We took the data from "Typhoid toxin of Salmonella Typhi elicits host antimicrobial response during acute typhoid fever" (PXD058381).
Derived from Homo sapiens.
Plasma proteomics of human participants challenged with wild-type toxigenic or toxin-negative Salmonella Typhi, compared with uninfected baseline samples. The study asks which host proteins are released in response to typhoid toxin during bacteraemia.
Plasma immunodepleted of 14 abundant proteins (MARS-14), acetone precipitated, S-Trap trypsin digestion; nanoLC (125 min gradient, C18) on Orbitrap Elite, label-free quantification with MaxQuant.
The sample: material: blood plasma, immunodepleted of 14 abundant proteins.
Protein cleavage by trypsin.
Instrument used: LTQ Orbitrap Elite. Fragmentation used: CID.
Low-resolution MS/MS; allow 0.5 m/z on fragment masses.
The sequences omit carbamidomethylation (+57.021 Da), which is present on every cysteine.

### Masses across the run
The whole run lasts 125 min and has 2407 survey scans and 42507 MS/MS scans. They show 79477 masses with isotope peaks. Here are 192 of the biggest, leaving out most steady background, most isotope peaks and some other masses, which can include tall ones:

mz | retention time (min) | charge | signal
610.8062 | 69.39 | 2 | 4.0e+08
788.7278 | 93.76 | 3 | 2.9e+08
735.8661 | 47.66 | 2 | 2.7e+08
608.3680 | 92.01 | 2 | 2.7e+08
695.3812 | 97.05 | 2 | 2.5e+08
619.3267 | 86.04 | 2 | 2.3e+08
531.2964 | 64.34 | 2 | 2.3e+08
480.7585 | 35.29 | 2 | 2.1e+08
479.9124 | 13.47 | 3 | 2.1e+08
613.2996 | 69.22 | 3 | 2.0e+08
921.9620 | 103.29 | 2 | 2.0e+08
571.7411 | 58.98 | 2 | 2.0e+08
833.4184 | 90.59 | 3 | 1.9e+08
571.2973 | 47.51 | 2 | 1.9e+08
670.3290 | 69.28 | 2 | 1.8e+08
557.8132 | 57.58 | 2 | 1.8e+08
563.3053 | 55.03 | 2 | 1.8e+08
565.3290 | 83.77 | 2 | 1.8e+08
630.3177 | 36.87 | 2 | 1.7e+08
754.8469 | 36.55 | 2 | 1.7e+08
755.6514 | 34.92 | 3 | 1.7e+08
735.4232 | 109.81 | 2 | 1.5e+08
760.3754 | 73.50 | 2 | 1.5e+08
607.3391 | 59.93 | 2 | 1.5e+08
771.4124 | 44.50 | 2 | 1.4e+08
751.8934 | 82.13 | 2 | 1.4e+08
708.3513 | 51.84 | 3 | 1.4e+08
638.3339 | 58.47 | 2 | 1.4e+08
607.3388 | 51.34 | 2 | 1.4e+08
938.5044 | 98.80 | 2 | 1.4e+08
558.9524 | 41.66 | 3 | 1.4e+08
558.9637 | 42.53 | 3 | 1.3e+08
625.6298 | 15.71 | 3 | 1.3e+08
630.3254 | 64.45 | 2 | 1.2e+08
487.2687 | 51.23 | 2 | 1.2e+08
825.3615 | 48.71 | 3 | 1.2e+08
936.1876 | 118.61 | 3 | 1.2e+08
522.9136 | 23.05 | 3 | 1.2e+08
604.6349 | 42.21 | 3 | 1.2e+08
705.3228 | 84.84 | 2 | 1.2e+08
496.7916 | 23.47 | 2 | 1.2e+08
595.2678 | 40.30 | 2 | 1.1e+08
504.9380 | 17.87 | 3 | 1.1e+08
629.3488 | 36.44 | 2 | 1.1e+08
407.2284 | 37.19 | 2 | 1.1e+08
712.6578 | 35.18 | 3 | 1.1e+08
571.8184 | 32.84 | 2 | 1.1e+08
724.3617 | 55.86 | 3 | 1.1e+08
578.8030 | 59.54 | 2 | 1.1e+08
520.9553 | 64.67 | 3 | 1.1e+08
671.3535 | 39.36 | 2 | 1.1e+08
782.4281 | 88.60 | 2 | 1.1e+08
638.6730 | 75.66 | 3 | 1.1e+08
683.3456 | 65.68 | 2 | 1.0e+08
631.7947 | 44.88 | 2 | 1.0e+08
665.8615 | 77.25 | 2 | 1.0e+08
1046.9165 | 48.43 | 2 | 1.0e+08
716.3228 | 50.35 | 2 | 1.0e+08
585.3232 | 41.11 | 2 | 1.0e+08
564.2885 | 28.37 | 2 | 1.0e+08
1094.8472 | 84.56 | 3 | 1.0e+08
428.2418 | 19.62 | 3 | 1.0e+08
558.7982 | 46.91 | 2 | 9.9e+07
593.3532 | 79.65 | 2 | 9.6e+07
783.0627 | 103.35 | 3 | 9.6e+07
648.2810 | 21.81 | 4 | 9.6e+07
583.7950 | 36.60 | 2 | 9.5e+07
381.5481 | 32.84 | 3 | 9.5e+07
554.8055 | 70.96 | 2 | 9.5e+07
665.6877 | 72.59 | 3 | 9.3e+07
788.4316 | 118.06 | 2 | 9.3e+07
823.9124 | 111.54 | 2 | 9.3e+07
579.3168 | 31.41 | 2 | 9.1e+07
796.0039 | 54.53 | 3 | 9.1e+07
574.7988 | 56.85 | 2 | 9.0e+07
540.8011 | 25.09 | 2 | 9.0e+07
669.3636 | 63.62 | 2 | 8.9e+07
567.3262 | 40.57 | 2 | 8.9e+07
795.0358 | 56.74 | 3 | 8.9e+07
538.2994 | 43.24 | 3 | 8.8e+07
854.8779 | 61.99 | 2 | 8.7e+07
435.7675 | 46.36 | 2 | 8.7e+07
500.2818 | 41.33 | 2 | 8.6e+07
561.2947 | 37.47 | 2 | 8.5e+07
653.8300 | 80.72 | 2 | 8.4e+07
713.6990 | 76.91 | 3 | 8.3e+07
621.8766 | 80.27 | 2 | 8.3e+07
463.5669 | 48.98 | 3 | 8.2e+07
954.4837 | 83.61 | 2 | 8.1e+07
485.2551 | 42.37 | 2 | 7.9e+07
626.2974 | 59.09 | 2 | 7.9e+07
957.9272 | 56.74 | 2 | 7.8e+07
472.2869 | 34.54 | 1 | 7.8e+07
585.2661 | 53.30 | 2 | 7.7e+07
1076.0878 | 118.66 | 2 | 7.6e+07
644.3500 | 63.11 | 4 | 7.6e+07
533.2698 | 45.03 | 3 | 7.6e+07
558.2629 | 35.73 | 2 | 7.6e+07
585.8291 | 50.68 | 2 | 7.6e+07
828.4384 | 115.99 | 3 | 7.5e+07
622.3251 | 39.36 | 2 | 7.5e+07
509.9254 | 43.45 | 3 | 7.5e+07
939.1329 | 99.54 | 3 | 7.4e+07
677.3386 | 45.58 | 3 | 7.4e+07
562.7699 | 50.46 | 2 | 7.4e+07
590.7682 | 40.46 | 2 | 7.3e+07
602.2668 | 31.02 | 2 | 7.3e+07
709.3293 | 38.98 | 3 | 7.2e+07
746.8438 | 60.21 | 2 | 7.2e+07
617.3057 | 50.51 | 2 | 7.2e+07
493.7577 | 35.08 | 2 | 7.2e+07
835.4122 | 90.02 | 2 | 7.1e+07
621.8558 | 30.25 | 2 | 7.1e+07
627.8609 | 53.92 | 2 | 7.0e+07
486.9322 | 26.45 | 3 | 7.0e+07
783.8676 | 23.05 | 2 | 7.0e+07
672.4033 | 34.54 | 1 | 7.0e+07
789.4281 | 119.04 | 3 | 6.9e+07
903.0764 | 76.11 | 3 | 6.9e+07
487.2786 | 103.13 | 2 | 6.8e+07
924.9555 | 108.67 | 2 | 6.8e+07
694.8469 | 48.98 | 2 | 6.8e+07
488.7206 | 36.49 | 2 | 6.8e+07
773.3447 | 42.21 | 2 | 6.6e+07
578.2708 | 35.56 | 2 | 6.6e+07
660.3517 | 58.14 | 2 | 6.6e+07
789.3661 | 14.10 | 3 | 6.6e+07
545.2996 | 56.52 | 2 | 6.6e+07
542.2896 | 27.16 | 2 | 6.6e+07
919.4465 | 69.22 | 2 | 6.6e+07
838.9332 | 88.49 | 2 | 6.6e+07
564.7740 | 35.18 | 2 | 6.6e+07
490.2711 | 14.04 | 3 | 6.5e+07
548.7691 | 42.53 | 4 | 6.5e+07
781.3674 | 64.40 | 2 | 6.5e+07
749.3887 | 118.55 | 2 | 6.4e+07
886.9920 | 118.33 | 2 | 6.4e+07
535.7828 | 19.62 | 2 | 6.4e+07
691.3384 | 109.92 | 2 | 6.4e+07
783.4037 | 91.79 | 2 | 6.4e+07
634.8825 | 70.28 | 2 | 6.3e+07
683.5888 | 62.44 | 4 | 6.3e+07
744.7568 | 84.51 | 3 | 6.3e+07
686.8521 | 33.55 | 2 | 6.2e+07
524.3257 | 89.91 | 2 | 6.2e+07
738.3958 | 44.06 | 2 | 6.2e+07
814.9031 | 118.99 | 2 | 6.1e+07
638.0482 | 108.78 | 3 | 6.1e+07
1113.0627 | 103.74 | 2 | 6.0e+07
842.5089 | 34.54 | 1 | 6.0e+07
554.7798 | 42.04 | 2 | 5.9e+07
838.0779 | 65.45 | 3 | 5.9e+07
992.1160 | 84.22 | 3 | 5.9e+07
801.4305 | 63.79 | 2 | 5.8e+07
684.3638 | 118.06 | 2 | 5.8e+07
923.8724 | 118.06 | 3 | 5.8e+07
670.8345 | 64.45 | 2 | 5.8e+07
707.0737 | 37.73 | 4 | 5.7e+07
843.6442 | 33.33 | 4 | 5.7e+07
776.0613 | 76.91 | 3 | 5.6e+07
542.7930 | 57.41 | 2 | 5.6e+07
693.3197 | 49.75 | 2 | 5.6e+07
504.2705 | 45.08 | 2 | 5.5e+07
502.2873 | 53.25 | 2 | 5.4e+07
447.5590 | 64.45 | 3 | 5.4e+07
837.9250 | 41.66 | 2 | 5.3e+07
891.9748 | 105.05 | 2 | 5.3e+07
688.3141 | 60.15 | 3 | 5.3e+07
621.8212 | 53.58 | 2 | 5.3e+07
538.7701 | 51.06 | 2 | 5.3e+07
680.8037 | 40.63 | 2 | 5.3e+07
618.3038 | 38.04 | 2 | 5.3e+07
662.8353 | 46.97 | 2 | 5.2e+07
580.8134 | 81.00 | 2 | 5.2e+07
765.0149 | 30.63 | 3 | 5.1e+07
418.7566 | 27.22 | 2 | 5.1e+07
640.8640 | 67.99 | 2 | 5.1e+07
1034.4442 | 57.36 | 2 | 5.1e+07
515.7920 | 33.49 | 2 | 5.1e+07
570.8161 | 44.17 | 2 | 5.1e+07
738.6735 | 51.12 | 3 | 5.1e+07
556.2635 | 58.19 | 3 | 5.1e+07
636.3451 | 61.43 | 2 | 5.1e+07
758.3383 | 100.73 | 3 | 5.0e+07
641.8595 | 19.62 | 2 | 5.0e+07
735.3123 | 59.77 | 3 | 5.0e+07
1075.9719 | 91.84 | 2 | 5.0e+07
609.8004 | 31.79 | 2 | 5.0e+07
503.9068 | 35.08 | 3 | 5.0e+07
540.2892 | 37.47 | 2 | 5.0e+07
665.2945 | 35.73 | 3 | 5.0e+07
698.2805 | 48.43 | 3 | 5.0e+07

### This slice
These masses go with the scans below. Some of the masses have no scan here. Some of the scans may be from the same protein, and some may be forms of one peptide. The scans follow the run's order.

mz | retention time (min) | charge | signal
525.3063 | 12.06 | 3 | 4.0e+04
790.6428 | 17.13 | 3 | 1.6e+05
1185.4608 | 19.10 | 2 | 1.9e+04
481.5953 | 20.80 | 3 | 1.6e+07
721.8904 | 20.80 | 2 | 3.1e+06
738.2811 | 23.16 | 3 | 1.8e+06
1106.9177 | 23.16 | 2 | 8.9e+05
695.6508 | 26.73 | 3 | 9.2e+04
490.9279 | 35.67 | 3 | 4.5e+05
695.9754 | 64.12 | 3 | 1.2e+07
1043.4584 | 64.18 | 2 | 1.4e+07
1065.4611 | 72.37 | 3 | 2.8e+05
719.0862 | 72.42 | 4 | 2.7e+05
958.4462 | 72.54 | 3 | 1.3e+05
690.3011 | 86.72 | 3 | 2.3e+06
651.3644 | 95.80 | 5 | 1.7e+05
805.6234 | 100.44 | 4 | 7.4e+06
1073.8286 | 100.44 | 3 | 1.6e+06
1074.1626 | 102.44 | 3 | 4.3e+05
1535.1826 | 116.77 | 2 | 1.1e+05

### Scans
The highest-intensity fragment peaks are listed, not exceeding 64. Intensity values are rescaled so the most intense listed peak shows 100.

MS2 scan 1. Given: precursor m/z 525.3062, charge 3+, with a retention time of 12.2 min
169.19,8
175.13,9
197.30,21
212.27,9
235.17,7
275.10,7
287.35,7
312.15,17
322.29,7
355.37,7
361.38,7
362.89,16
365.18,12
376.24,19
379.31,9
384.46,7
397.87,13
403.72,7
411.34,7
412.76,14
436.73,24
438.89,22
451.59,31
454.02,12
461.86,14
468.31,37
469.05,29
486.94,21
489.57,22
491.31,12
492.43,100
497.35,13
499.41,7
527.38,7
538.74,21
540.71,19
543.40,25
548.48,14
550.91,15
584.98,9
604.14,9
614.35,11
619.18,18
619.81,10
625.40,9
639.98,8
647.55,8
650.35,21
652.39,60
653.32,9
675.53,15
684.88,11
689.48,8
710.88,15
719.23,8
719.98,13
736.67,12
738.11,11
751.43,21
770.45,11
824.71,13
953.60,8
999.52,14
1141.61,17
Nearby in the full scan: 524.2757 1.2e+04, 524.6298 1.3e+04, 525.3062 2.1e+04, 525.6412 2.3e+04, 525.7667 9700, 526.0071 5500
Assignment: VPVKKATVVYQGER
Certainty: high
Protein: Beta-2-glycoprotein 1 (APOH, P02749)
Identified fragments:
169.19,8 <a2>
175.13,9 <y1>
197.30,21 <b2>
212.27,9 <?>
235.17,7 <?>
275.10,7 <?>
287.35,7 <y2-17>
312.15,17 <?>
322.29,7 <?>
355.37,7 <?>
361.38,7 <y3>
362.89,16 <b7^2 or b10^3>
365.18,12 <?>
376.24,19 <?>
379.31,9 <?>
384.46,7 <y10^3>
397.87,13 <?>
403.72,7 <?>
411.34,7 <?>
412.76,14 <b8^2>
436.73,24 <?>
438.89,22 <?>
451.59,31 <?>
454.02,12 <?>
461.86,14 <?>
468.31,37 <?>
469.05,29 <?>
486.94,21 <?>
489.57,22 <y4>
491.31,12 <?>
492.43,100 <y13^3>
497.35,13 <?>
499.41,7 <?>
527.38,7 <?>
538.74,21 <?>
540.71,19 <?>
543.40,25 <b10^2>
548.48,14 <?>
550.91,15 <?>
584.98,9 <?>
604.14,9 <?>
614.35,11 <?>
619.18,18 <?>
619.81,10 <?>
625.40,9 <?>
639.98,8 <y11^2>
647.55,8 <?>
650.35,21 <?>
652.39,60 <y5>
653.32,9 <y5 iso1>
675.53,15 <?>
684.88,11 <?>
689.48,8 <y12^2>
710.88,15 <?>
719.23,8 <?>
719.98,13 <?>
736.67,12 <?>
738.11,11 <y13^2>
751.43,21 <y6>
770.45,11 <?>
824.71,13 <?>
953.60,8 <?>
999.52,14 <?>
1141.61,17 <?>

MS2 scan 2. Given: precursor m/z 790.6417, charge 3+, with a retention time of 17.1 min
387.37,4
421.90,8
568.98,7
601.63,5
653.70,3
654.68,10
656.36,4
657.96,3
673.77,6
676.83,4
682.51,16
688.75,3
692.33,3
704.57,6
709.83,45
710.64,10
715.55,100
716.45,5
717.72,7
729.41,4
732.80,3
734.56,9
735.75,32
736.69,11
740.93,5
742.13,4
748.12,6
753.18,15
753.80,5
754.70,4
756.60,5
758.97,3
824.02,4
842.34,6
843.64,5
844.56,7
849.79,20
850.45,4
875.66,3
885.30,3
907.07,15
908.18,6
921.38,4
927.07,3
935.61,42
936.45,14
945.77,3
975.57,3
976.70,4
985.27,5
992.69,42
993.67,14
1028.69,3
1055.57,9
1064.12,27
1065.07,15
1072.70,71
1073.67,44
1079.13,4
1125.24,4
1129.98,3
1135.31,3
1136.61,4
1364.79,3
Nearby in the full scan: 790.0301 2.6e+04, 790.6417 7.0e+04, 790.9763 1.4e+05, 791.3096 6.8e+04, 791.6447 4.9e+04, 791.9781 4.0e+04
Assignment: LLCNGDNDCGDQSDEAN(deam)CRR
Certainty: medium
Other contenders: LLCNGDNDCGDQ(deam)SDEANCRR, very low
Protein: Complement component C8 beta chain (C8B, P07358)
Identified fragments (first sequence):
387.37,4 <b3>
421.90,8 <?>
568.98,7 <?>
601.63,5 <?>
653.70,3 <?>
654.68,10 <y11^2>
656.36,4 <?>
657.96,3 <?>
673.77,6 <?>
676.83,4 <?>
682.51,16 <?>
688.75,3 <?>
692.33,3 <?>
704.57,6 <?>
709.83,45 <?>
710.64,10 <?>
715.55,100 <y18^3>
716.45,5 <?>
717.72,7 <?>
729.41,4 <?>
732.80,3 <?>
734.56,9 <y12^2>
735.75,32 <?>
736.69,11 <?>
740.93,5 <?>
742.13,4 <?>
748.12,6 <?>
753.18,15 <y19^3>
753.80,5 <?>
754.70,4 <?>
756.60,5 <?>
758.97,3 <?>
824.02,4 <?>
842.34,6 <?>
843.64,5 <?>
844.56,7 <?>
849.79,20 <y14^2>
850.45,4 <?>
875.66,3 <?>
885.30,3 <b8-17>
907.07,15 <y15^2>
908.18,6 <?>
921.38,4 <y7>
927.07,3 <?>
935.61,42 <y16^2>
936.45,14 <?>
945.77,3 <?>
975.57,3 <?>
976.70,4 <?>
985.27,5 <?>
992.69,42 <y17^2>
993.67,14 <?>
1028.69,3 <?>
1055.57,9 <?>
1064.12,27 <?>
1065.07,15 <?>
1072.70,71 <y18^2>
1073.67,44 <?>
1079.13,4 <?>
1125.24,4 <?>
1129.98,3 <?>
1135.31,3 <?>
1136.61,4 <y9>
1364.79,3 <?>

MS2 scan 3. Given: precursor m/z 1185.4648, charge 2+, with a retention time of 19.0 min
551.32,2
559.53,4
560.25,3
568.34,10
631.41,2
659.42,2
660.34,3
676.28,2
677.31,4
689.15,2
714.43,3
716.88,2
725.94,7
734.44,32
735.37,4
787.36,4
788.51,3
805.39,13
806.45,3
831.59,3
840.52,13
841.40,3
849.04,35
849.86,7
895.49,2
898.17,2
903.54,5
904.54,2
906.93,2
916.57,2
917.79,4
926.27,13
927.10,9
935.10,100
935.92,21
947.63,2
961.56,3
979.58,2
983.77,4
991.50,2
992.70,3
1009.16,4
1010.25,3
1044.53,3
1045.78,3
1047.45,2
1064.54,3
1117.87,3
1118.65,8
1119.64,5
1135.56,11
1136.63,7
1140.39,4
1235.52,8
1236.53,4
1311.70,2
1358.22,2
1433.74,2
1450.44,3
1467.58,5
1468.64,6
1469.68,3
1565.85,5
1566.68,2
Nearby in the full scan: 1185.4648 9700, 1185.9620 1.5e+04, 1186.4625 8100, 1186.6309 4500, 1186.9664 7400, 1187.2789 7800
Assignment: LLCN(deam)GDNDCGDQSDEANCRR
Certainty: fairly high
Other contenders: LLCNGDN(deam)DCGDQSDEANCRR, very low
Protein: Complement component C8 beta chain (C8B, P07358)
Identified fragments (first sequence):
551.32,2 <?>
559.53,4 <?>
560.25,3 <?>
568.34,10 <?>
631.41,2 <?>
659.42,2 <y5-17>
660.34,3 <?>
676.28,2 <y5>
677.31,4 <?>
689.15,2 <?>
714.43,3 <?>
716.88,2 <?>
725.94,7 <?>
734.44,32 <y12^2>
735.37,4 <?>
787.36,4 <y6-18>
788.51,3 <?>
805.39,13 <y6>
806.45,3 <y6 iso1>
831.59,3 <?>
840.52,13 <?>
841.40,3 <?>
849.04,35 <y14^2>
849.86,7 <?>
895.49,2 <?>
898.17,2 <?>
903.54,5 <?>
904.54,2 <?>
906.93,2 <?>
916.57,2 <?>
917.79,4 <?>
926.27,13 <?>
927.10,9 <?>
935.10,100 <y16^2>
935.92,21 <?>
947.63,2 <?>
961.56,3 <?>
979.58,2 <?>
983.77,4 <?>
991.50,2 <?>
992.70,3 <?>
1009.16,4 <?>
1010.25,3 <?>
1044.53,3 <?>
1045.78,3 <?>
1047.45,2 <?>
1064.54,3 <?>
1117.87,3 <?>
1118.65,8 <y9-17>
1119.64,5 <y9-17 iso1>
1135.56,11 <y9>
1136.63,7 <y9 iso1>
1140.39,4 <?>
1235.52,8 <b11>
1236.53,4 <b11 iso1>
1311.70,2 <?>
1358.22,2 <?>
1433.74,2 <?>
1450.44,3 <?>
1467.58,5 <y12>
1468.64,6 <?>
1469.68,3 <?>
1565.85,5 <?>
1566.68,2 <?>

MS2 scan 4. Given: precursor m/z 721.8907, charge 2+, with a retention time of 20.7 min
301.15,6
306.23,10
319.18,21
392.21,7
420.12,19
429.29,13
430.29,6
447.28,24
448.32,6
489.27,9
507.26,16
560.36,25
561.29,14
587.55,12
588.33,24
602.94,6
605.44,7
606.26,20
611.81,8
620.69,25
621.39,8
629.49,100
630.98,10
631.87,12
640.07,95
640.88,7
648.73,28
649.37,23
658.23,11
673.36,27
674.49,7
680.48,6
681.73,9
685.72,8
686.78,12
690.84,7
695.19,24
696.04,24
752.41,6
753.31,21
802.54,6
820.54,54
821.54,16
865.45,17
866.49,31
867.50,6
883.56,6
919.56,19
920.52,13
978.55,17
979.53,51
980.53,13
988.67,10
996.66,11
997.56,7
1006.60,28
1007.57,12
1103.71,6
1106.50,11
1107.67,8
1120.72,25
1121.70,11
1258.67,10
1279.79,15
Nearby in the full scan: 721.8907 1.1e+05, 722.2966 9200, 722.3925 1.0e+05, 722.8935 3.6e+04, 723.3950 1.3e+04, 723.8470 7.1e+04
Assignment: QGHNSVFLIKGDK
Certainty: high
Protein: Hemopexin (HPX, P02790)
Identified fragments:
301.15,6 <y3-18>
306.23,10 <b3-17>
319.18,21 <y3>
392.21,7 <?>
420.12,19 <b4-17>
429.29,13 <y4-18>
430.29,6 <?>
447.28,24 <y4>
448.32,6 <y4 iso1>
489.27,9 <?>
507.26,16 <b5-17>
560.36,25 <y5>
561.29,14 <?>
587.55,12 <?>
588.33,24 <?>
602.94,6 <?>
605.44,7 <b6-18>
606.26,20 <b6-17>
611.81,8 <?>
620.69,25 <?>
621.39,8 <?>
629.49,100 <y11^2>
630.98,10 <?>
631.87,12 <?>
640.07,95 <b12-18^2>
640.88,7 <?>
648.73,28 <?>
649.37,23 <?>
658.23,11 <?>
673.36,27 <y6>
674.49,7 <y6 iso1>
680.48,6 <?>
681.73,9 <?>
685.72,8 <?>
686.78,12 <?>
690.84,7 <?>
695.19,24 <?>
696.04,24 <?>
752.41,6 <b7-18>
753.31,21 <b7-17>
802.54,6 <y7-18>
820.54,54 <y7>
821.54,16 <y7 iso1>
865.45,17 <b8-18>
866.49,31 <b8-17>
867.50,6 <b8-17 iso1>
883.56,6 <b8>
919.56,19 <y8>
920.52,13 <y8 iso1>
978.55,17 <b9-18>
979.53,51 <b9-17>
980.53,13 <b9-17 iso1>
988.67,10 <?>
996.66,11 <b9>
997.56,7 <b9 iso1>
1006.60,28 <y9>
1007.57,12 <y9 iso1>
1103.71,6 <y10-17>
1106.50,11 <?>
1107.67,8 <?>
1120.72,25 <y10>
1121.70,11 <y10 iso1>
1258.67,10 <?>
1279.79,15 <?>

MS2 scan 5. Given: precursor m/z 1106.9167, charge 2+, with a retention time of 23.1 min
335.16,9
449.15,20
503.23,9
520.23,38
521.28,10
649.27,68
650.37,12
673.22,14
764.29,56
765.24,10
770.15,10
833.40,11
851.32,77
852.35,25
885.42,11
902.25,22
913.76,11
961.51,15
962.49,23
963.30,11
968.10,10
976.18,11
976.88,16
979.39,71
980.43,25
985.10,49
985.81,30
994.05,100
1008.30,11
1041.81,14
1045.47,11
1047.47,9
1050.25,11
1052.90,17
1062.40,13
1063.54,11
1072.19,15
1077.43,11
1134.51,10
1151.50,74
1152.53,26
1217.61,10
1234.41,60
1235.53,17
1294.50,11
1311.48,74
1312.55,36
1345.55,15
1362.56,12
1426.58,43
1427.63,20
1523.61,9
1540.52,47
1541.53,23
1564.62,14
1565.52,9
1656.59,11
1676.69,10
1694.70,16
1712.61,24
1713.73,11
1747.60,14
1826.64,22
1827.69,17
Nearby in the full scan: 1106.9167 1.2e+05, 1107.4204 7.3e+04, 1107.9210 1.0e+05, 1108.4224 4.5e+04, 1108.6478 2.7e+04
Assignment: LLCNGDNDCGDQSDEANCR
Certainty: high
Protein: Complement component C8 beta chain (C8B, P07358)
Identified fragments:
335.16,9 <y2>
449.15,20 <y3>
503.23,9 <y4-17>
520.23,38 <y4>
521.28,10 <y4 iso1>
649.27,68 <y5>
650.37,12 <y5 iso1>
673.22,14 <b6>
764.29,56 <y6>
765.24,10 <y6 iso1>
770.15,10 <?>
833.40,11 <y7-18>
851.32,77 <y7>
852.35,25 <y7 iso1>
885.42,11 <b8-17>
902.25,22 <b8>
913.76,11 <y16^2>
961.51,15 <?>
962.49,23 <?>
963.30,11 <?>
968.10,10 <?>
976.18,11 <?>
976.88,16 <?>
979.39,71 <y8>
980.43,25 <y8 iso1>
985.10,49 <?>
985.81,30 <?>
994.05,100 <y17^2>
1008.30,11 <?>
1041.81,14 <?>
1045.47,11 <b9-17>
1047.47,9 <?>
1050.25,11 <?>
1052.90,17 <?>
1062.40,13 <b9>
1063.54,11 <b9 iso1>
1072.19,15 <?>
1077.43,11 <y9-17>
1134.51,10 <?>
1151.50,74 <y10>
1152.53,26 <y10 iso1>
1217.61,10 <?>
1234.41,60 <b11>
1235.53,17 <b11 iso1>
1294.50,11 <y11-17>
1311.48,74 <y11>
1312.55,36 <y11 iso1>
1345.55,15 <b12-17>
1362.56,12 <b12>
1426.58,43 <y12>
1427.63,20 <y12 iso1>
1523.61,9 <y13-17>
1540.52,47 <y13>
1541.53,23 <y13 iso1>
1564.62,14 <b14>
1565.52,9 <b14 iso1>
1656.59,11 <?>
1676.69,10 <?>
1694.70,16 <?>
1712.61,24 <y15>
1713.73,11 <y15 iso1>
1747.60,14 <b16-17>
1826.64,22 <y16>
1827.69,17 <y16 iso1>

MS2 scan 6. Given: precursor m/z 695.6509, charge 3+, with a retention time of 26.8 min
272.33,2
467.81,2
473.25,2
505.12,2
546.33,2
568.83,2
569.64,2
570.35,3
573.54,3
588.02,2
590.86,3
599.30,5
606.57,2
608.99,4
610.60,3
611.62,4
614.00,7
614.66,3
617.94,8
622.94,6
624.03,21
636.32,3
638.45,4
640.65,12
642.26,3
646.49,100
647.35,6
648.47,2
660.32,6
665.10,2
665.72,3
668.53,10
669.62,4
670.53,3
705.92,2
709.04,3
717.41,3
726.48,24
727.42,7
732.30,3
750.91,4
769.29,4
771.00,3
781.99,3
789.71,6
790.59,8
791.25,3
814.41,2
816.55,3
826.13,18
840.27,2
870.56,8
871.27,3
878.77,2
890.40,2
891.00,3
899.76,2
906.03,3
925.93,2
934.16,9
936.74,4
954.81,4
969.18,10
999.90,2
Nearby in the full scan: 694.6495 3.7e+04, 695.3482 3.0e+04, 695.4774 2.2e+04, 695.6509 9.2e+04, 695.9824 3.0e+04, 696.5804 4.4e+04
Assignment: CGSEAQPRQEATTVSCFR as its M+1 isotope
Certainty: high
Protein: Hepatocyte growth factor-like protein (MST1, P26927)
Identified fragments:
272.33,2 <?>
467.81,2 <?>
473.25,2 <?>
505.12,2 <?>
546.33,2 <?>
568.83,2 <?>
569.64,2 <?>
570.35,3 <?>
573.54,3 <?>
588.02,2 <?>
590.86,3 <?>
599.30,5 <?>
606.57,2 <?>
608.99,4 <?>
610.60,3 <?>
611.62,4 <?>
614.00,7 <?>
614.66,3 <?>
617.94,8 <?>
622.94,6 <?>
624.03,21 <?>
636.32,3 <?>
638.45,4 <?>
640.65,12 <?>
642.26,3 <?>
646.49,100 <?>
647.35,6 <?>
648.47,2 <?>
660.32,6 <?>
665.10,2 <?>
665.72,3 <?>
668.53,10 <y5>
669.62,4 <y5 iso1>
670.53,3 <?>
705.92,2 <?>
709.04,3 <?>
717.41,3 <?>
726.48,24 <y12^2>
727.42,7 <?>
732.30,3 <?>
750.91,4 <?>
769.29,4 <?>
771.00,3 <?>
781.99,3 <?>
789.71,6 <?>
790.59,8 <?>
791.25,3 <?>
814.41,2 <?>
816.55,3 <?>
826.13,18 <y14^2>
840.27,2 <?>
870.56,8 <y7>
871.27,3 <?>
878.77,2 <?>
890.40,2 <?>
891.00,3 <?>
899.76,2 <?>
906.03,3 <?>
925.93,2 <?>
934.16,9 <y16^2>
936.74,4 <?>
954.81,4 <?>
969.18,10 <?>
999.90,2 <?>

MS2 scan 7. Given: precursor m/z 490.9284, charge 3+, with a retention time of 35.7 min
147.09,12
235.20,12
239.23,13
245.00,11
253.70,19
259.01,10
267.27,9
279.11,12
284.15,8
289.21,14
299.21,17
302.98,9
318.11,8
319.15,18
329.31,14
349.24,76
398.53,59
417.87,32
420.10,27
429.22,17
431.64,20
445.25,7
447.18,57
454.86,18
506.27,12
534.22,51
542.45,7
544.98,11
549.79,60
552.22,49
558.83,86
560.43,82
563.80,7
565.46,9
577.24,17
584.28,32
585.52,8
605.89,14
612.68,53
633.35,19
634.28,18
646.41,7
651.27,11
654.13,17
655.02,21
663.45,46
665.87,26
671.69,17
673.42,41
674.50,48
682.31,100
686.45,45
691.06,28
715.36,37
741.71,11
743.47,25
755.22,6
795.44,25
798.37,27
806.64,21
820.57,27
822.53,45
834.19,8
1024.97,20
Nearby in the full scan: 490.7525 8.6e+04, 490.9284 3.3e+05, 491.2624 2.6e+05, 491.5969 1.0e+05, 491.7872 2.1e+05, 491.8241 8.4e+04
Relative to scan 4, this peptide measures about 28.00 Da heavier. The peaks in common include that scan's y3, y4, y5, y6 and y7.
Assignment: (fo)-QGHNSVFLIKGDK
Certainty: medium
Protein: Hemopexin (HPX, P02790), if the peptide is right
Identified fragments:
147.09,12 <y1>
235.20,12 <?>
239.23,13 <?>
245.00,11 <?>
253.70,19 <?>
259.01,10 <?>
267.27,9 <?>
279.11,12 <?>
284.15,8 <?>
289.21,14 <?>
299.21,17 <?>
302.98,9 <?>
318.11,8 <?>
319.15,18 <y3>
329.31,14 <?>
349.24,76 <?>
398.53,59 <?>
417.87,32 <?>
420.10,27 <y11^3>
429.22,17 <y4-18>
431.64,20 <?>
445.25,7 <?>
447.18,57 <y4>
454.86,18 <?>
506.27,12 <?>
534.22,51 <b5-18>
542.45,7 <y5-18>
544.98,11 <?>
549.79,60 <?>
552.22,49 <b5>
558.83,86 <?>
560.43,82 <y5>
563.80,7 <?>
565.46,9 <?>
577.24,17 <?>
584.28,32 <?>
585.52,8 <?>
605.89,14 <?>
612.68,53 <?>
633.35,19 <?>
634.28,18 <?>
646.41,7 <?>
651.27,11 <b6>
654.13,17 <?>
655.02,21 <?>
663.45,46 <?>
665.87,26 <?>
671.69,17 <?>
673.42,41 <y6>
674.50,48 <?>
682.31,100 <?>
686.45,45 <?>
691.06,28 <?>
715.36,37 <?>
741.71,11 <?>
743.47,25 <?>
755.22,6 <?>
795.44,25 <?>
798.37,27 <b7>
806.64,21 <?>
820.57,27 <y7>
822.53,45 <?>
834.19,8 <?>
1024.97,20 <?>

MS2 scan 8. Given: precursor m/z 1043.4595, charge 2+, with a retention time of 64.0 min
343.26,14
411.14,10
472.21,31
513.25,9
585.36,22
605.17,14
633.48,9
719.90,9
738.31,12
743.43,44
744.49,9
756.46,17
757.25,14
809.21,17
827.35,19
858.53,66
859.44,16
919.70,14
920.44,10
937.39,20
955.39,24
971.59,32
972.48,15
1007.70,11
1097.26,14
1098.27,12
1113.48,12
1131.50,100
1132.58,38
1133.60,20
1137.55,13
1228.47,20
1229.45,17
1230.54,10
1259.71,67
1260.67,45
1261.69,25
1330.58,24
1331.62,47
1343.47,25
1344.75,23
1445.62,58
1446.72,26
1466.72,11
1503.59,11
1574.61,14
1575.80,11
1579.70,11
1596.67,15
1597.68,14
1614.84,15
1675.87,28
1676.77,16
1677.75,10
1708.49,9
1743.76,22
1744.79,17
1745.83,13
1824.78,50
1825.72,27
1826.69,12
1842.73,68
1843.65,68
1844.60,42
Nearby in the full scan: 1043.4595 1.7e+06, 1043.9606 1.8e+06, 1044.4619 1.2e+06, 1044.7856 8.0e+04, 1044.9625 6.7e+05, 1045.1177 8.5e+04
Assignment: CSYTEDAQCIDGTIEVPK
Certainty: high
Protein: Beta-2-glycoprotein 1 (APOH, P02749)
Identified fragments:
343.26,14 <y3>
411.14,10 <b3>
472.21,31 <y4>
513.25,9 <?>
585.36,22 <y5>
605.17,14 <?>
633.48,9 <?>
719.90,9 <?>
738.31,12 <b6-18>
743.43,44 <y7>
744.49,9 <y7 iso1>
756.46,17 <b6>
757.25,14 <?>
809.21,17 <b7-18>
827.35,19 <b7>
858.53,66 <y8>
859.44,16 <y8 iso1>
919.70,14 <?>
920.44,10 <?>
937.39,20 <b8-18>
955.39,24 <b8>
971.59,32 <y9>
972.48,15 <y9 iso1>
1007.70,11 <?>
1097.26,14 <b9-18>
1098.27,12 <b9-18 iso1>
1113.48,12 <y10-18>
1131.50,100 <y10>
1132.58,38 <y10 iso1>
1133.60,20 <?>
1137.55,13 <?>
1228.47,20 <b10>
1229.45,17 <b10 iso1>
1230.54,10 <?>
1259.71,67 <y11>
1260.67,45 <y11 iso1>
1261.69,25 <?>
1330.58,24 <y12>
1331.62,47 <?>
1343.47,25 <b11>
1344.75,23 <?>
1445.62,58 <y13>
1446.72,26 <y13 iso1>
1466.72,11 <?>
1503.59,11 <?>
1574.61,14 <y14>
1575.80,11 <y14 iso1>
1579.70,11 <?>
1596.67,15 <b14-18>
1597.68,14 <b14-18 iso1>
1614.84,15 <b14>
1675.87,28 <y15>
1676.77,16 <y15 iso1>
1677.75,10 <?>
1708.49,9 <?>
1743.76,22 <b15>
1744.79,17 <b15 iso1>
1745.83,13 <?>
1824.78,50 <b16-18>
1825.72,27 <?>
1826.69,12 <?>
1842.73,68 <b16>
1843.65,68 <b16 iso1>
1844.60,42 <?>

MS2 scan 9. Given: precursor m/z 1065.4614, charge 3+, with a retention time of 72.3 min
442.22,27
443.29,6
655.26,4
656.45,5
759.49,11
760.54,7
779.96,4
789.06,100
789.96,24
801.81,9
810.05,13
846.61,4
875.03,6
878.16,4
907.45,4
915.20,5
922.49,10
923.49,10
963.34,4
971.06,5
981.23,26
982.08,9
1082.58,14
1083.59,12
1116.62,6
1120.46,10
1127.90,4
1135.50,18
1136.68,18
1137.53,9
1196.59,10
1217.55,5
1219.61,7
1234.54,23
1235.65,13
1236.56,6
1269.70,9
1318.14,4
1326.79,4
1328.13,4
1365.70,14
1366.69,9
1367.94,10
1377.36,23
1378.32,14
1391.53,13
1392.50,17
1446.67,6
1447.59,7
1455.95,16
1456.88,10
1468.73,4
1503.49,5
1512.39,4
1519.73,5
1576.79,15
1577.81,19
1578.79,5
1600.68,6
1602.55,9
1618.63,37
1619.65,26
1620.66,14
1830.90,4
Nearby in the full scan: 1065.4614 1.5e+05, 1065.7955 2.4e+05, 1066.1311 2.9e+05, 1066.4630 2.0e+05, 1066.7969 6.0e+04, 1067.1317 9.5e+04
Assignment: NGLEENFCRNPDGDPGGPWCYTTDPAVR
Certainty: high
Protein: Hepatocyte growth factor-like protein (MST1, P26927)
Identified fragments:
442.22,27 <y4>
443.29,6 <y4 iso1>
655.26,4 <?>
656.45,5 <?>
759.49,11 <y7>
760.54,7 <y7 iso1>
779.96,4 <y14-18^2>
789.06,100 <y14^2>
789.96,24 <?>
801.81,9 <?>
810.05,13 <b14^2>
846.61,4 <y15^2>
875.03,6 <y16^2>
878.16,4 <?>
907.45,4 <?>
915.20,5 <?>
922.49,10 <y8>
923.49,10 <?>
963.34,4 <?>
971.06,5 <?>
981.23,26 <y18^2>
982.08,9 <?>
1082.58,14 <y9>
1083.59,12 <y9 iso1>
1116.62,6 <?>
1120.46,10 <b9>
1127.90,4 <b20-18^2>
1135.50,18 <?>
1136.68,18 <?>
1137.53,9 <?>
1196.59,10 <?>
1217.55,5 <b10-17>
1219.61,7 <?>
1234.54,23 <b10>
1235.65,13 <b10 iso1>
1236.56,6 <?>
1269.70,9 <y22^2>
1318.14,4 <?>
1326.79,4 <y23^2>
1328.13,4 <?>
1365.70,14 <y11>
1366.69,9 <y11 iso1>
1367.94,10 <?>
1377.36,23 <b24^2>
1378.32,14 <?>
1391.53,13 <y24^2>
1392.50,17 <?>
1446.67,6 <b12>
1447.59,7 <?>
1455.95,16 <y25^2>
1456.88,10 <?>
1468.73,4 <?>
1503.49,5 <?>
1512.39,4 <y26^2>
1519.73,5 <?>
1576.79,15 <y14>
1577.81,19 <?>
1578.79,5 <?>
1600.68,6 <b14-18>
1602.55,9 <?>
1618.63,37 <b14>
1619.65,26 <b14 iso1>
1620.66,14 <?>
1830.90,4 <?>

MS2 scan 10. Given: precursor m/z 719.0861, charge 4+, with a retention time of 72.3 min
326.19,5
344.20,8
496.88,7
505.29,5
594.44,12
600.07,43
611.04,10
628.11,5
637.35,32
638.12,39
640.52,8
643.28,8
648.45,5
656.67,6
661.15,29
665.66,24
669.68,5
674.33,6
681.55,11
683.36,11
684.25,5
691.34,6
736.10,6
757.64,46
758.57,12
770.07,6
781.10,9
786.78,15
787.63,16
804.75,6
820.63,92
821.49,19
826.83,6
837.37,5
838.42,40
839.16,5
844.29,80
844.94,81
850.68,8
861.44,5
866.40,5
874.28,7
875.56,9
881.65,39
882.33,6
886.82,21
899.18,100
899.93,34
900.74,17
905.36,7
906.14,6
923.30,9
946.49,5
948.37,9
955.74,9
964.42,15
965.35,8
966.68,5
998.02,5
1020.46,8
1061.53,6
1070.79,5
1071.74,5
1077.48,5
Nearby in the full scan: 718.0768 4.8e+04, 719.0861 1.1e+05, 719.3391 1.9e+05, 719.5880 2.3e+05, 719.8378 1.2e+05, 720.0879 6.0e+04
Assignment: SGAQATW(diox)TELPWPHEKVDGALCMEK
Certainty: medium
Protein: Hemopexin (HPX, P02790), if the peptide is right
Identified fragments:
326.19,5 <b4-18>
344.20,8 <b4>
496.88,7 <?>
505.29,5 <?>
594.44,12 <?>
600.07,43 <y15^3>
611.04,10 <?>
628.11,5 <?>
637.35,32 <y16^3>
638.12,39 <?>
640.52,8 <y11^2>
643.28,8 <?>
648.45,5 <?>
656.67,6 <?>
661.15,29 <?>
665.66,24 <?>
669.68,5 <?>
674.33,6 <?>
681.55,11 <?>
683.36,11 <?>
684.25,5 <?>
691.34,6 <?>
736.10,6 <?>
757.64,46 <y13^2>
758.57,12 <?>
770.07,6 <?>
781.10,9 <?>
786.78,15 <y19^3>
787.63,16 <?>
804.75,6 <?>
820.63,92 <y20^3>
821.49,19 <?>
826.83,6 <?>
837.37,5 <?>
838.42,40 <?>
839.16,5 <?>
844.29,80 <y21^3>
844.94,81 <?>
850.68,8 <y14^2>
861.44,5 <?>
866.40,5 <?>
874.28,7 <?>
875.56,9 <?>
881.65,39 <?>
882.33,6 <?>
886.82,21 <y22^3>
899.18,100 <y15^2>
899.93,34 <?>
900.74,17 <?>
905.36,7 <y8-18>
906.14,6 <?>
923.30,9 <y8>
946.49,5 <?>
948.37,9 <?>
955.74,9 <y16^2>
964.42,15 <b9>
965.35,8 <b9 iso1>
966.68,5 <?>
998.02,5 <?>
1020.46,8 <y17^2>
1061.53,6 <?>
1070.79,5 <y18^2>
1071.74,5 <?>
1077.48,5 <b10>

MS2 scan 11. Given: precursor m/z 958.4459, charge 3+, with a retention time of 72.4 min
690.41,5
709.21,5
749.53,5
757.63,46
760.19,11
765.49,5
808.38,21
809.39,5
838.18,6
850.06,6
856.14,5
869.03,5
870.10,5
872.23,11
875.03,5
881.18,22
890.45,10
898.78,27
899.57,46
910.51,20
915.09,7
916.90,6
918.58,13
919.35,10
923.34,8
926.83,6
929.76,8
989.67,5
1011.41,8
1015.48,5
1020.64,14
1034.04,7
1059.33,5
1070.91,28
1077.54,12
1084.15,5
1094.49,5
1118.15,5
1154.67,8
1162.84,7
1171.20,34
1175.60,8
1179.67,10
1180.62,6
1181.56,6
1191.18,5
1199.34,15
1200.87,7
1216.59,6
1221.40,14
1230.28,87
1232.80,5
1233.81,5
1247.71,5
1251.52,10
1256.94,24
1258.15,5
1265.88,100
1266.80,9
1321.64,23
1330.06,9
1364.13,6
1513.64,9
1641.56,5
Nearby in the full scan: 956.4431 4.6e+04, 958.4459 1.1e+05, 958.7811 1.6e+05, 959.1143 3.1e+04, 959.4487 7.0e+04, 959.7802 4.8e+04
Assignment: SGAQATW(diox)TELPWPHEKVDGALCMEK
Certainty: fairly high
Protein: Hemopexin (HPX, P02790)
Identified fragments:
690.41,5 <?>
709.21,5 <?>
749.53,5 <?>
757.63,46 <y13^2>
760.19,11 <?>
765.49,5 <?>
808.38,21 <y7>
809.39,5 <y7 iso1>
838.18,6 <?>
850.06,6 <?>
856.14,5 <?>
869.03,5 <?>
870.10,5 <?>
872.23,11 <?>
875.03,5 <?>
881.18,22 <?>
890.45,10 <?>
898.78,27 <y15^2>
899.57,46 <?>
910.51,20 <y23^3>
915.09,7 <?>
916.90,6 <?>
918.58,13 <?>
919.35,10 <?>
923.34,8 <y8>
926.83,6 <?>
929.76,8 <y24^3>
989.67,5 <?>
1011.41,8 <?>
1015.48,5 <?>
1020.64,14 <?>
1034.04,7 <?>
1059.33,5 <?>
1070.91,28 <y18^2>
1077.54,12 <b10>
1084.15,5 <?>
1094.49,5 <?>
1118.15,5 <?>
1154.67,8 <?>
1162.84,7 <?>
1171.20,34 <?>
1175.60,8 <?>
1179.67,10 <y19^2>
1180.62,6 <?>
1181.56,6 <?>
1191.18,5 <?>
1199.34,15 <?>
1200.87,7 <?>
1216.59,6 <?>
1221.40,14 <?>
1230.28,87 <y20^2>
1232.80,5 <?>
1233.81,5 <?>
1247.71,5 <?>
1251.52,10 <?>
1256.94,24 <?>
1258.15,5 <?>
1265.88,100 <y21^2>
1266.80,9 <?>
1321.64,23 <?>
1330.06,9 <y22^2>
1364.13,6 <b24^2>
1513.64,9 <y13>
1641.56,5 <?>

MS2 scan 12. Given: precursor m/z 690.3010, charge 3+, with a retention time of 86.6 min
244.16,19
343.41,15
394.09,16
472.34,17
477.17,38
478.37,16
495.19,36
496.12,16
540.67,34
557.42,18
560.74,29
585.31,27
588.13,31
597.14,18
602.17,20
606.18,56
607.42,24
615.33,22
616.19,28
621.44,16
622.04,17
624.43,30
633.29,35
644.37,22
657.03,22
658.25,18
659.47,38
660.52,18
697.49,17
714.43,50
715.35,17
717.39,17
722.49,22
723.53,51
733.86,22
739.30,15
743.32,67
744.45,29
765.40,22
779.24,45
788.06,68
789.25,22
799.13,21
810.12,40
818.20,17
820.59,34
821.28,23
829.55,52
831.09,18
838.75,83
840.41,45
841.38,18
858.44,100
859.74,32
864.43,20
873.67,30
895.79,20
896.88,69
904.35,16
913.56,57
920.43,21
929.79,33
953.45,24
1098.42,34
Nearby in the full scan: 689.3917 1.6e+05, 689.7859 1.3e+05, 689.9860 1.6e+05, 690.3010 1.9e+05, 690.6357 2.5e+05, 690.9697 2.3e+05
Assignment: unidentified

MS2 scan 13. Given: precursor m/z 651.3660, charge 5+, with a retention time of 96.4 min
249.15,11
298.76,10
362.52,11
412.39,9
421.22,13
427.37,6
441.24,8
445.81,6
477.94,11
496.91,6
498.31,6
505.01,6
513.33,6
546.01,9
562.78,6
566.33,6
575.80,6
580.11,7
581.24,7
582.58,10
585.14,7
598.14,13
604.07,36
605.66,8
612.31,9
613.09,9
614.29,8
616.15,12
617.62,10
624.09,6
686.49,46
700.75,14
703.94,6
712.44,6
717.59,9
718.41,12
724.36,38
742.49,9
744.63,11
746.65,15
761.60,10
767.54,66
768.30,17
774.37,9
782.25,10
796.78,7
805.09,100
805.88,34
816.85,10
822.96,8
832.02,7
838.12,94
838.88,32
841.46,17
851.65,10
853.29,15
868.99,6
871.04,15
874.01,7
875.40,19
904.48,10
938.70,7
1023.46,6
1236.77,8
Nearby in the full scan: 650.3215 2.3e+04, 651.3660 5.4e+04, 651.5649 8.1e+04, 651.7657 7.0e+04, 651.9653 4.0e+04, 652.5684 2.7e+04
Assignment: RVAEGTQVLELPFKGDDITM(ox)VLILPKPEK
Certainty: medium
Protein: Antithrombin-III (SERPINC1, P01008), if the peptide is right
Identified fragments:
249.15,11 <?>
298.76,10 <?>
362.52,11 <?>
412.39,9 <?>
421.22,13 <b8^2>
427.37,6 <?>
441.24,8 <?>
445.81,6 <?>
477.94,11 <b9^2>
496.91,6 <?>
498.31,6 <?>
505.01,6 <?>
513.33,6 <b5>
546.01,9 <?>
562.78,6 <?>
566.33,6 <?>
575.80,6 <?>
580.11,7 <?>
581.24,7 <?>
582.58,10 <?>
585.14,7 <?>
598.14,13 <y5>
604.07,36 <?>
605.66,8 <?>
612.31,9 <?>
613.09,9 <?>
614.29,8 <?>
616.15,12 <?>
617.62,10 <?>
624.09,6 <?>
686.49,46 <y18^3>
700.75,14 <?>
703.94,6 <?>
712.44,6 <?>
717.59,9 <?>
718.41,12 <?>
724.36,38 <y19^3 or b7-18>
742.49,9 <b7>
744.63,11 <?>
746.65,15 <?>
761.60,10 <?>
767.54,66 <y20^3>
768.30,17 <?>
774.37,9 <?>
782.25,10 <?>
796.78,7 <?>
805.09,100 <?>
805.88,34 <?>
816.85,10 <?>
822.96,8 <?>
832.02,7 <?>
838.12,94 <y22^3>
838.88,32 <?>
841.46,17 <b8>
851.65,10 <?>
853.29,15 <?>
868.99,6 <?>
871.04,15 <b16^2>
874.01,7 <?>
875.40,19 <?>
904.48,10 <?>
938.70,7 <?>
1023.46,6 <?>
1236.77,8 <?>

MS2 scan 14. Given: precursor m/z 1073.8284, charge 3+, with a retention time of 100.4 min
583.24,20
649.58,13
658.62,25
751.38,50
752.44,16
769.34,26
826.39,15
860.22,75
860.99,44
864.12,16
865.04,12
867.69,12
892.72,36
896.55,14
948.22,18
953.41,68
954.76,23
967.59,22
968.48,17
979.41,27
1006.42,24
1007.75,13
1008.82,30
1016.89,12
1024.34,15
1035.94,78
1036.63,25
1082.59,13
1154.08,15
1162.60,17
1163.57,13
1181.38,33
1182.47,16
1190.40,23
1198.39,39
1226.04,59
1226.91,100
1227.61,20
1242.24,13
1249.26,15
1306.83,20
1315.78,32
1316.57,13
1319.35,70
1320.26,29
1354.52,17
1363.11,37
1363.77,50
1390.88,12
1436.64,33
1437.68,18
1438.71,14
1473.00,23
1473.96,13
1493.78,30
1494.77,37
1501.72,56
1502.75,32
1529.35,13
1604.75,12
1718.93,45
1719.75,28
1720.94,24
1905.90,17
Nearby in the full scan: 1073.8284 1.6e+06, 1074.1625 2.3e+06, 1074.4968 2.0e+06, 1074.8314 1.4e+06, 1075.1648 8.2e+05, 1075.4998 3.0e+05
Assignment: DGWHSWPIAHQWPQGPSAVDAAFSWEEK
Certainty: high
Protein: Hemopexin (HPX, P02790)
Identified fragments:
583.24,20 <b5>
649.58,13 <?>
658.62,25 <b11^2>
751.38,50 <b12^2 or b6-18>
752.44,16 <?>
769.34,26 <b6>
826.39,15 <?>
860.22,75 <y16^2>
860.99,44 <?>
864.12,16 <b14^2>
865.04,12 <?>
867.69,12 <?>
892.72,36 <b15^2>
896.55,14 <y7>
948.22,18 <?>
953.41,68 <y17^2>
954.76,23 <y25^3>
967.59,22 <y8>
968.48,17 <y8 iso1>
979.41,27 <b8>
1006.42,24 <?>
1007.75,13 <?>
1008.82,30 <?>
1016.89,12 <y18^2 or y26^3>
1024.34,15 <?>
1035.94,78 <y27^3>
1036.63,25 <?>
1082.59,13 <y9>
1154.08,15 <?>
1162.60,17 <b21^2>
1163.57,13 <?>
1181.38,33 <y10>
1182.47,16 <y10 iso1>
1190.40,23 <?>
1198.39,39 <b22^2>
1226.04,59 <y22^2>
1226.91,100 <?>
1227.61,20 <?>
1242.24,13 <?>
1249.26,15 <?>
1306.83,20 <?>
1315.78,32 <?>
1316.57,13 <?>
1319.35,70 <y23^2>
1320.26,29 <?>
1354.52,17 <?>
1363.11,37 <y24^2>
1363.77,50 <?>
1390.88,12 <?>
1436.64,33 <y13>
1437.68,18 <y13 iso1>
1438.71,14 <?>
1473.00,23 <b26^2>
1473.96,13 <?>
1493.78,30 <y14>
1494.77,37 <?>
1501.72,56 <b12>
1502.75,32 <b12 iso1>
1529.35,13 <?>
1604.75,12 <y15-17>
1718.93,45 <y16>
1719.75,28 <y16 iso1>
1720.94,24 <?>
1905.90,17 <?>

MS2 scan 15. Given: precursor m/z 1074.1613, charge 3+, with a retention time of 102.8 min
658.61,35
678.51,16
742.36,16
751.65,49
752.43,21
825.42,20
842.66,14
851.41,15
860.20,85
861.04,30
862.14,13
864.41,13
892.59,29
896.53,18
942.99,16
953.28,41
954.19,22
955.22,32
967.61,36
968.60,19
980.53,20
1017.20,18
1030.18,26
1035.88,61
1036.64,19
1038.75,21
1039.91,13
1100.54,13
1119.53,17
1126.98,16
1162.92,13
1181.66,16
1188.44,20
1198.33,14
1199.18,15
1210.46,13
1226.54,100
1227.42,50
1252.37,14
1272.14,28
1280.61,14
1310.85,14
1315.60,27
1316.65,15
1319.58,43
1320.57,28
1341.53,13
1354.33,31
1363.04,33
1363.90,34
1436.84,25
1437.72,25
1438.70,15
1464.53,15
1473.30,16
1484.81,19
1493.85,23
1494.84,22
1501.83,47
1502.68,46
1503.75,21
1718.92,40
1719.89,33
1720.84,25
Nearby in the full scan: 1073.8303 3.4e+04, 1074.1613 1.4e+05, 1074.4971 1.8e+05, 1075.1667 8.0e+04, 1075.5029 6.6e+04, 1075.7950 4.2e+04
Compared with scan 14, this peptide measures about 1.00 Da heavier. The peaks in common include that scan's y14, y16, y16^2, y17^2, y23^2, y24^2, y25^3 and y27^3.
Assignment: DGWHSWPIAHQ(deam)WPQGPSAVDAAFSWEEK
Certainty: low
Other contenders: DGWHSWPIAHQWPQ(deam)GPSAVDAAFSWEEK, very low
Protein: Hemopexin (HPX, P02790), if the peptide is right
Identified fragments (first sequence):
658.61,35 <?>
678.51,16 <y5>
742.36,16 <?>
751.65,49 <?>
752.43,21 <?>
825.42,20 <y6>
842.66,14 <?>
851.41,15 <?>
860.20,85 <y16^2>
861.04,30 <?>
862.14,13 <?>
864.41,13 <b14^2>
892.59,29 <?>
896.53,18 <y7>
942.99,16 <?>
953.28,41 <y17^2>
954.19,22 <?>
955.22,32 <y25^3>
967.61,36 <y8>
968.60,19 <y8 iso1>
980.53,20 <?>
1017.20,18 <?>
1030.18,26 <?>
1035.88,61 <y27^3>
1036.64,19 <?>
1038.75,21 <?>
1039.91,13 <?>
1100.54,13 <?>
1119.53,17 <?>
1126.98,16 <?>
1162.92,13 <?>
1181.66,16 <y10>
1188.44,20 <?>
1198.33,14 <?>
1199.18,15 <?>
1210.46,13 <?>
1226.54,100 <y22^2>
1227.42,50 <?>
1252.37,14 <?>
1272.14,28 <b23^2>
1280.61,14 <?>
1310.85,14 <y23-18^2>
1315.60,27 <b24^2>
1316.65,15 <?>
1319.58,43 <y23^2>
1320.57,28 <?>
1341.53,13 <?>
1354.33,31 <?>
1363.04,33 <y24^2>
1363.90,34 <?>
1436.84,25 <y13>
1437.72,25 <y13 iso1>
1438.70,15 <?>
1464.53,15 <?>
1473.30,16 <b26^2>
1484.81,19 <b12-18>
1493.85,23 <y14>
1494.84,22 <y14 iso1>
1501.83,47 <?>
1502.68,46 <?>
1503.75,21 <?>
1718.92,40 <y16>
1719.89,33 <y16 iso1>
1720.84,25 <?>

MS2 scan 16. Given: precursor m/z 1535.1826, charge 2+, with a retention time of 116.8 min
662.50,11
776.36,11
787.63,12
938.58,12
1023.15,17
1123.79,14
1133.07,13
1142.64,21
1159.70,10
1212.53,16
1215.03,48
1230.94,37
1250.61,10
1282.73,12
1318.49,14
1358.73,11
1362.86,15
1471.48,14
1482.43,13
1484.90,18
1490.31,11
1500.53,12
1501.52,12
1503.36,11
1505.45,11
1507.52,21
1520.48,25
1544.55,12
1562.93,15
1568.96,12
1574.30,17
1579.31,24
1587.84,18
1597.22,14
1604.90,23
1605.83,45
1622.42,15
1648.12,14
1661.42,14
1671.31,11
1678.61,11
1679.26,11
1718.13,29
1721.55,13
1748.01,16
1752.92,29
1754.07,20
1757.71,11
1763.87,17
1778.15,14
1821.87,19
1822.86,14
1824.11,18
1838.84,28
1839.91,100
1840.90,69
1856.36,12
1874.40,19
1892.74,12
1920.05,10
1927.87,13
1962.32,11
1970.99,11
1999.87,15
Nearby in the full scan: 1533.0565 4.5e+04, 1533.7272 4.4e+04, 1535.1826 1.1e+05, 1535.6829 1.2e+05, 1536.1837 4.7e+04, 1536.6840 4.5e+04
Assignment: YTTFEYPNTISFSCN(deam)TGFYLNGADSAK
Certainty: fairly high
Protein: Beta-2-glycoprotein 1 (APOH, P02749)
Identified fragments:
662.50,11 <y7>
776.36,11 <?>
787.63,12 <?>
938.58,12 <y9>
1023.15,17 <?>
1123.79,14 <?>
1133.07,13 <y21^2>
1142.64,21 <y11>
1159.70,10 <?>
1212.53,16 <?>
1215.03,48 <y22^2>
1230.94,37 <?>
1250.61,10 <?>
1282.73,12 <?>
1318.49,14 <?>
1358.73,11 <y13>
1362.86,15 <?>
1471.48,14 <?>
1482.43,13 <?>
1484.90,18 <?>
1490.31,11 <?>
1500.53,12 <?>
1501.52,12 <?>
1503.36,11 <?>
1505.45,11 <?>
1507.52,21 <?>
1520.48,25 <?>
1544.55,12 <?>
1562.93,15 <?>
1568.96,12 <?>
1574.30,17 <?>
1579.31,24 <?>
1587.84,18 <y15-18>
1597.22,14 <?>
1604.90,23 <?>
1605.83,45 <y15>
1622.42,15 <?>
1648.12,14 <?>
1661.42,14 <?>
1671.31,11 <?>
1678.61,11 <?>
1679.26,11 <?>
1718.13,29 <?>
1721.55,13 <?>
1748.01,16 <?>
1752.92,29 <y16>
1754.07,20 <y16 iso1>
1757.71,11 <?>
1763.87,17 <?>
1778.15,14 <?>
1821.87,19 <y17-18>
1822.86,14 <?>
1824.11,18 <?>
1838.84,28 <?>
1839.91,100 <y17>
1840.90,69 <y17 iso1>
1856.36,12 <?>
1874.40,19 <?>
1892.74,12 <?>
1920.05,10 <?>
1927.87,13 <b16>
1962.32,11 <?>
1970.99,11 <?>
1999.87,15 <?>

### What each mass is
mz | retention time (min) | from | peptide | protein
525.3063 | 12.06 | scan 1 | VPVKKATVVYQGER | APOH
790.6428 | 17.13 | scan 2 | LLCNGDNDCGDQSDEAN(deam)CRR (site uncertain) | C8B
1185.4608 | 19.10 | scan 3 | LLCN(deam)GDNDCGDQSDEANCRR (site uncertain) | C8B
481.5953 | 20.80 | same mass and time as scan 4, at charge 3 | QGHNSVFLIKGDK | HPX
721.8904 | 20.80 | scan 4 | QGHNSVFLIKGDK | HPX
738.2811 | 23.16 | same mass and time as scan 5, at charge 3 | LLCNGDNDCGDQSDEANCR | C8B
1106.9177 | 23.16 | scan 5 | LLCNGDNDCGDQSDEANCR | C8B
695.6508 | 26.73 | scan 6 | CGSEAQPRQEATTVSCFR as its M+1 isotope | MST1
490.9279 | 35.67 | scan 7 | (fo)-QGHNSVFLIKGDK (uncertain) | HPX, if the peptide is right
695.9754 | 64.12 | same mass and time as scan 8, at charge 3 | CSYTEDAQCIDGTIEVPK | APOH
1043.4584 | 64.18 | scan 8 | CSYTEDAQCIDGTIEVPK | APOH
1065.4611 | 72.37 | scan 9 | NGLEENFCRNPDGDPGGPWCYTTDPAVR | MST1
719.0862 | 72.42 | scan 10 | SGAQATW(diox)TELPWPHEKVDGALCMEK (uncertain) | HPX, if the peptide is right
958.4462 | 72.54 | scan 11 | SGAQATW(diox)TELPWPHEKVDGALCMEK | HPX
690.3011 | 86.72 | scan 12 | unknown | -
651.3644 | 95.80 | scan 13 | RVAEGTQVLELPFKGDDITM(ox)VLILPKPEK (uncertain) | SERPINC1, if the peptide is right
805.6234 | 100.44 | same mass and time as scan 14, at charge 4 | DGWHSWPIAHQWPQGPSAVDAAFSWEEK | HPX
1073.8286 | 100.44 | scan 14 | DGWHSWPIAHQWPQGPSAVDAAFSWEEK | HPX
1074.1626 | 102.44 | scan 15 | DGWHSWPIAHQ(deam)WPQGPSAVDAAFSWEEK (uncertain) | HPX, if the peptide is right
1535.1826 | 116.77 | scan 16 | YTTFEYPNTISFSCN(deam)TGFYLNGADSAK | APOH

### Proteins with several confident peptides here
- Scans 1, 8 and 16: 3 peptides of Beta-2-glycoprotein 1 (APOH, P02749). These scans cover residues 97-123, 266-279 and 307-324 of its 345 residues.
- Scans 2, 3 and 5: 2 peptides of Complement component C8 beta chain (C8B, P07358). These scans cover residues 138-157 of its 591 residues.
- Scans 4, 11 and 14: 3 peptides of Hemopexin (HPX, P02790). These scans cover residues 103-115, 290-317 and 387-411 of its 462 residues. Scans 7, 10 and 15 may belong here too.
- Scans 6 and 9: 2 peptides of Hepatocyte growth factor-like protein (MST1, P26927). These scans cover residues 150-177 and 268-285 of its 711 residues.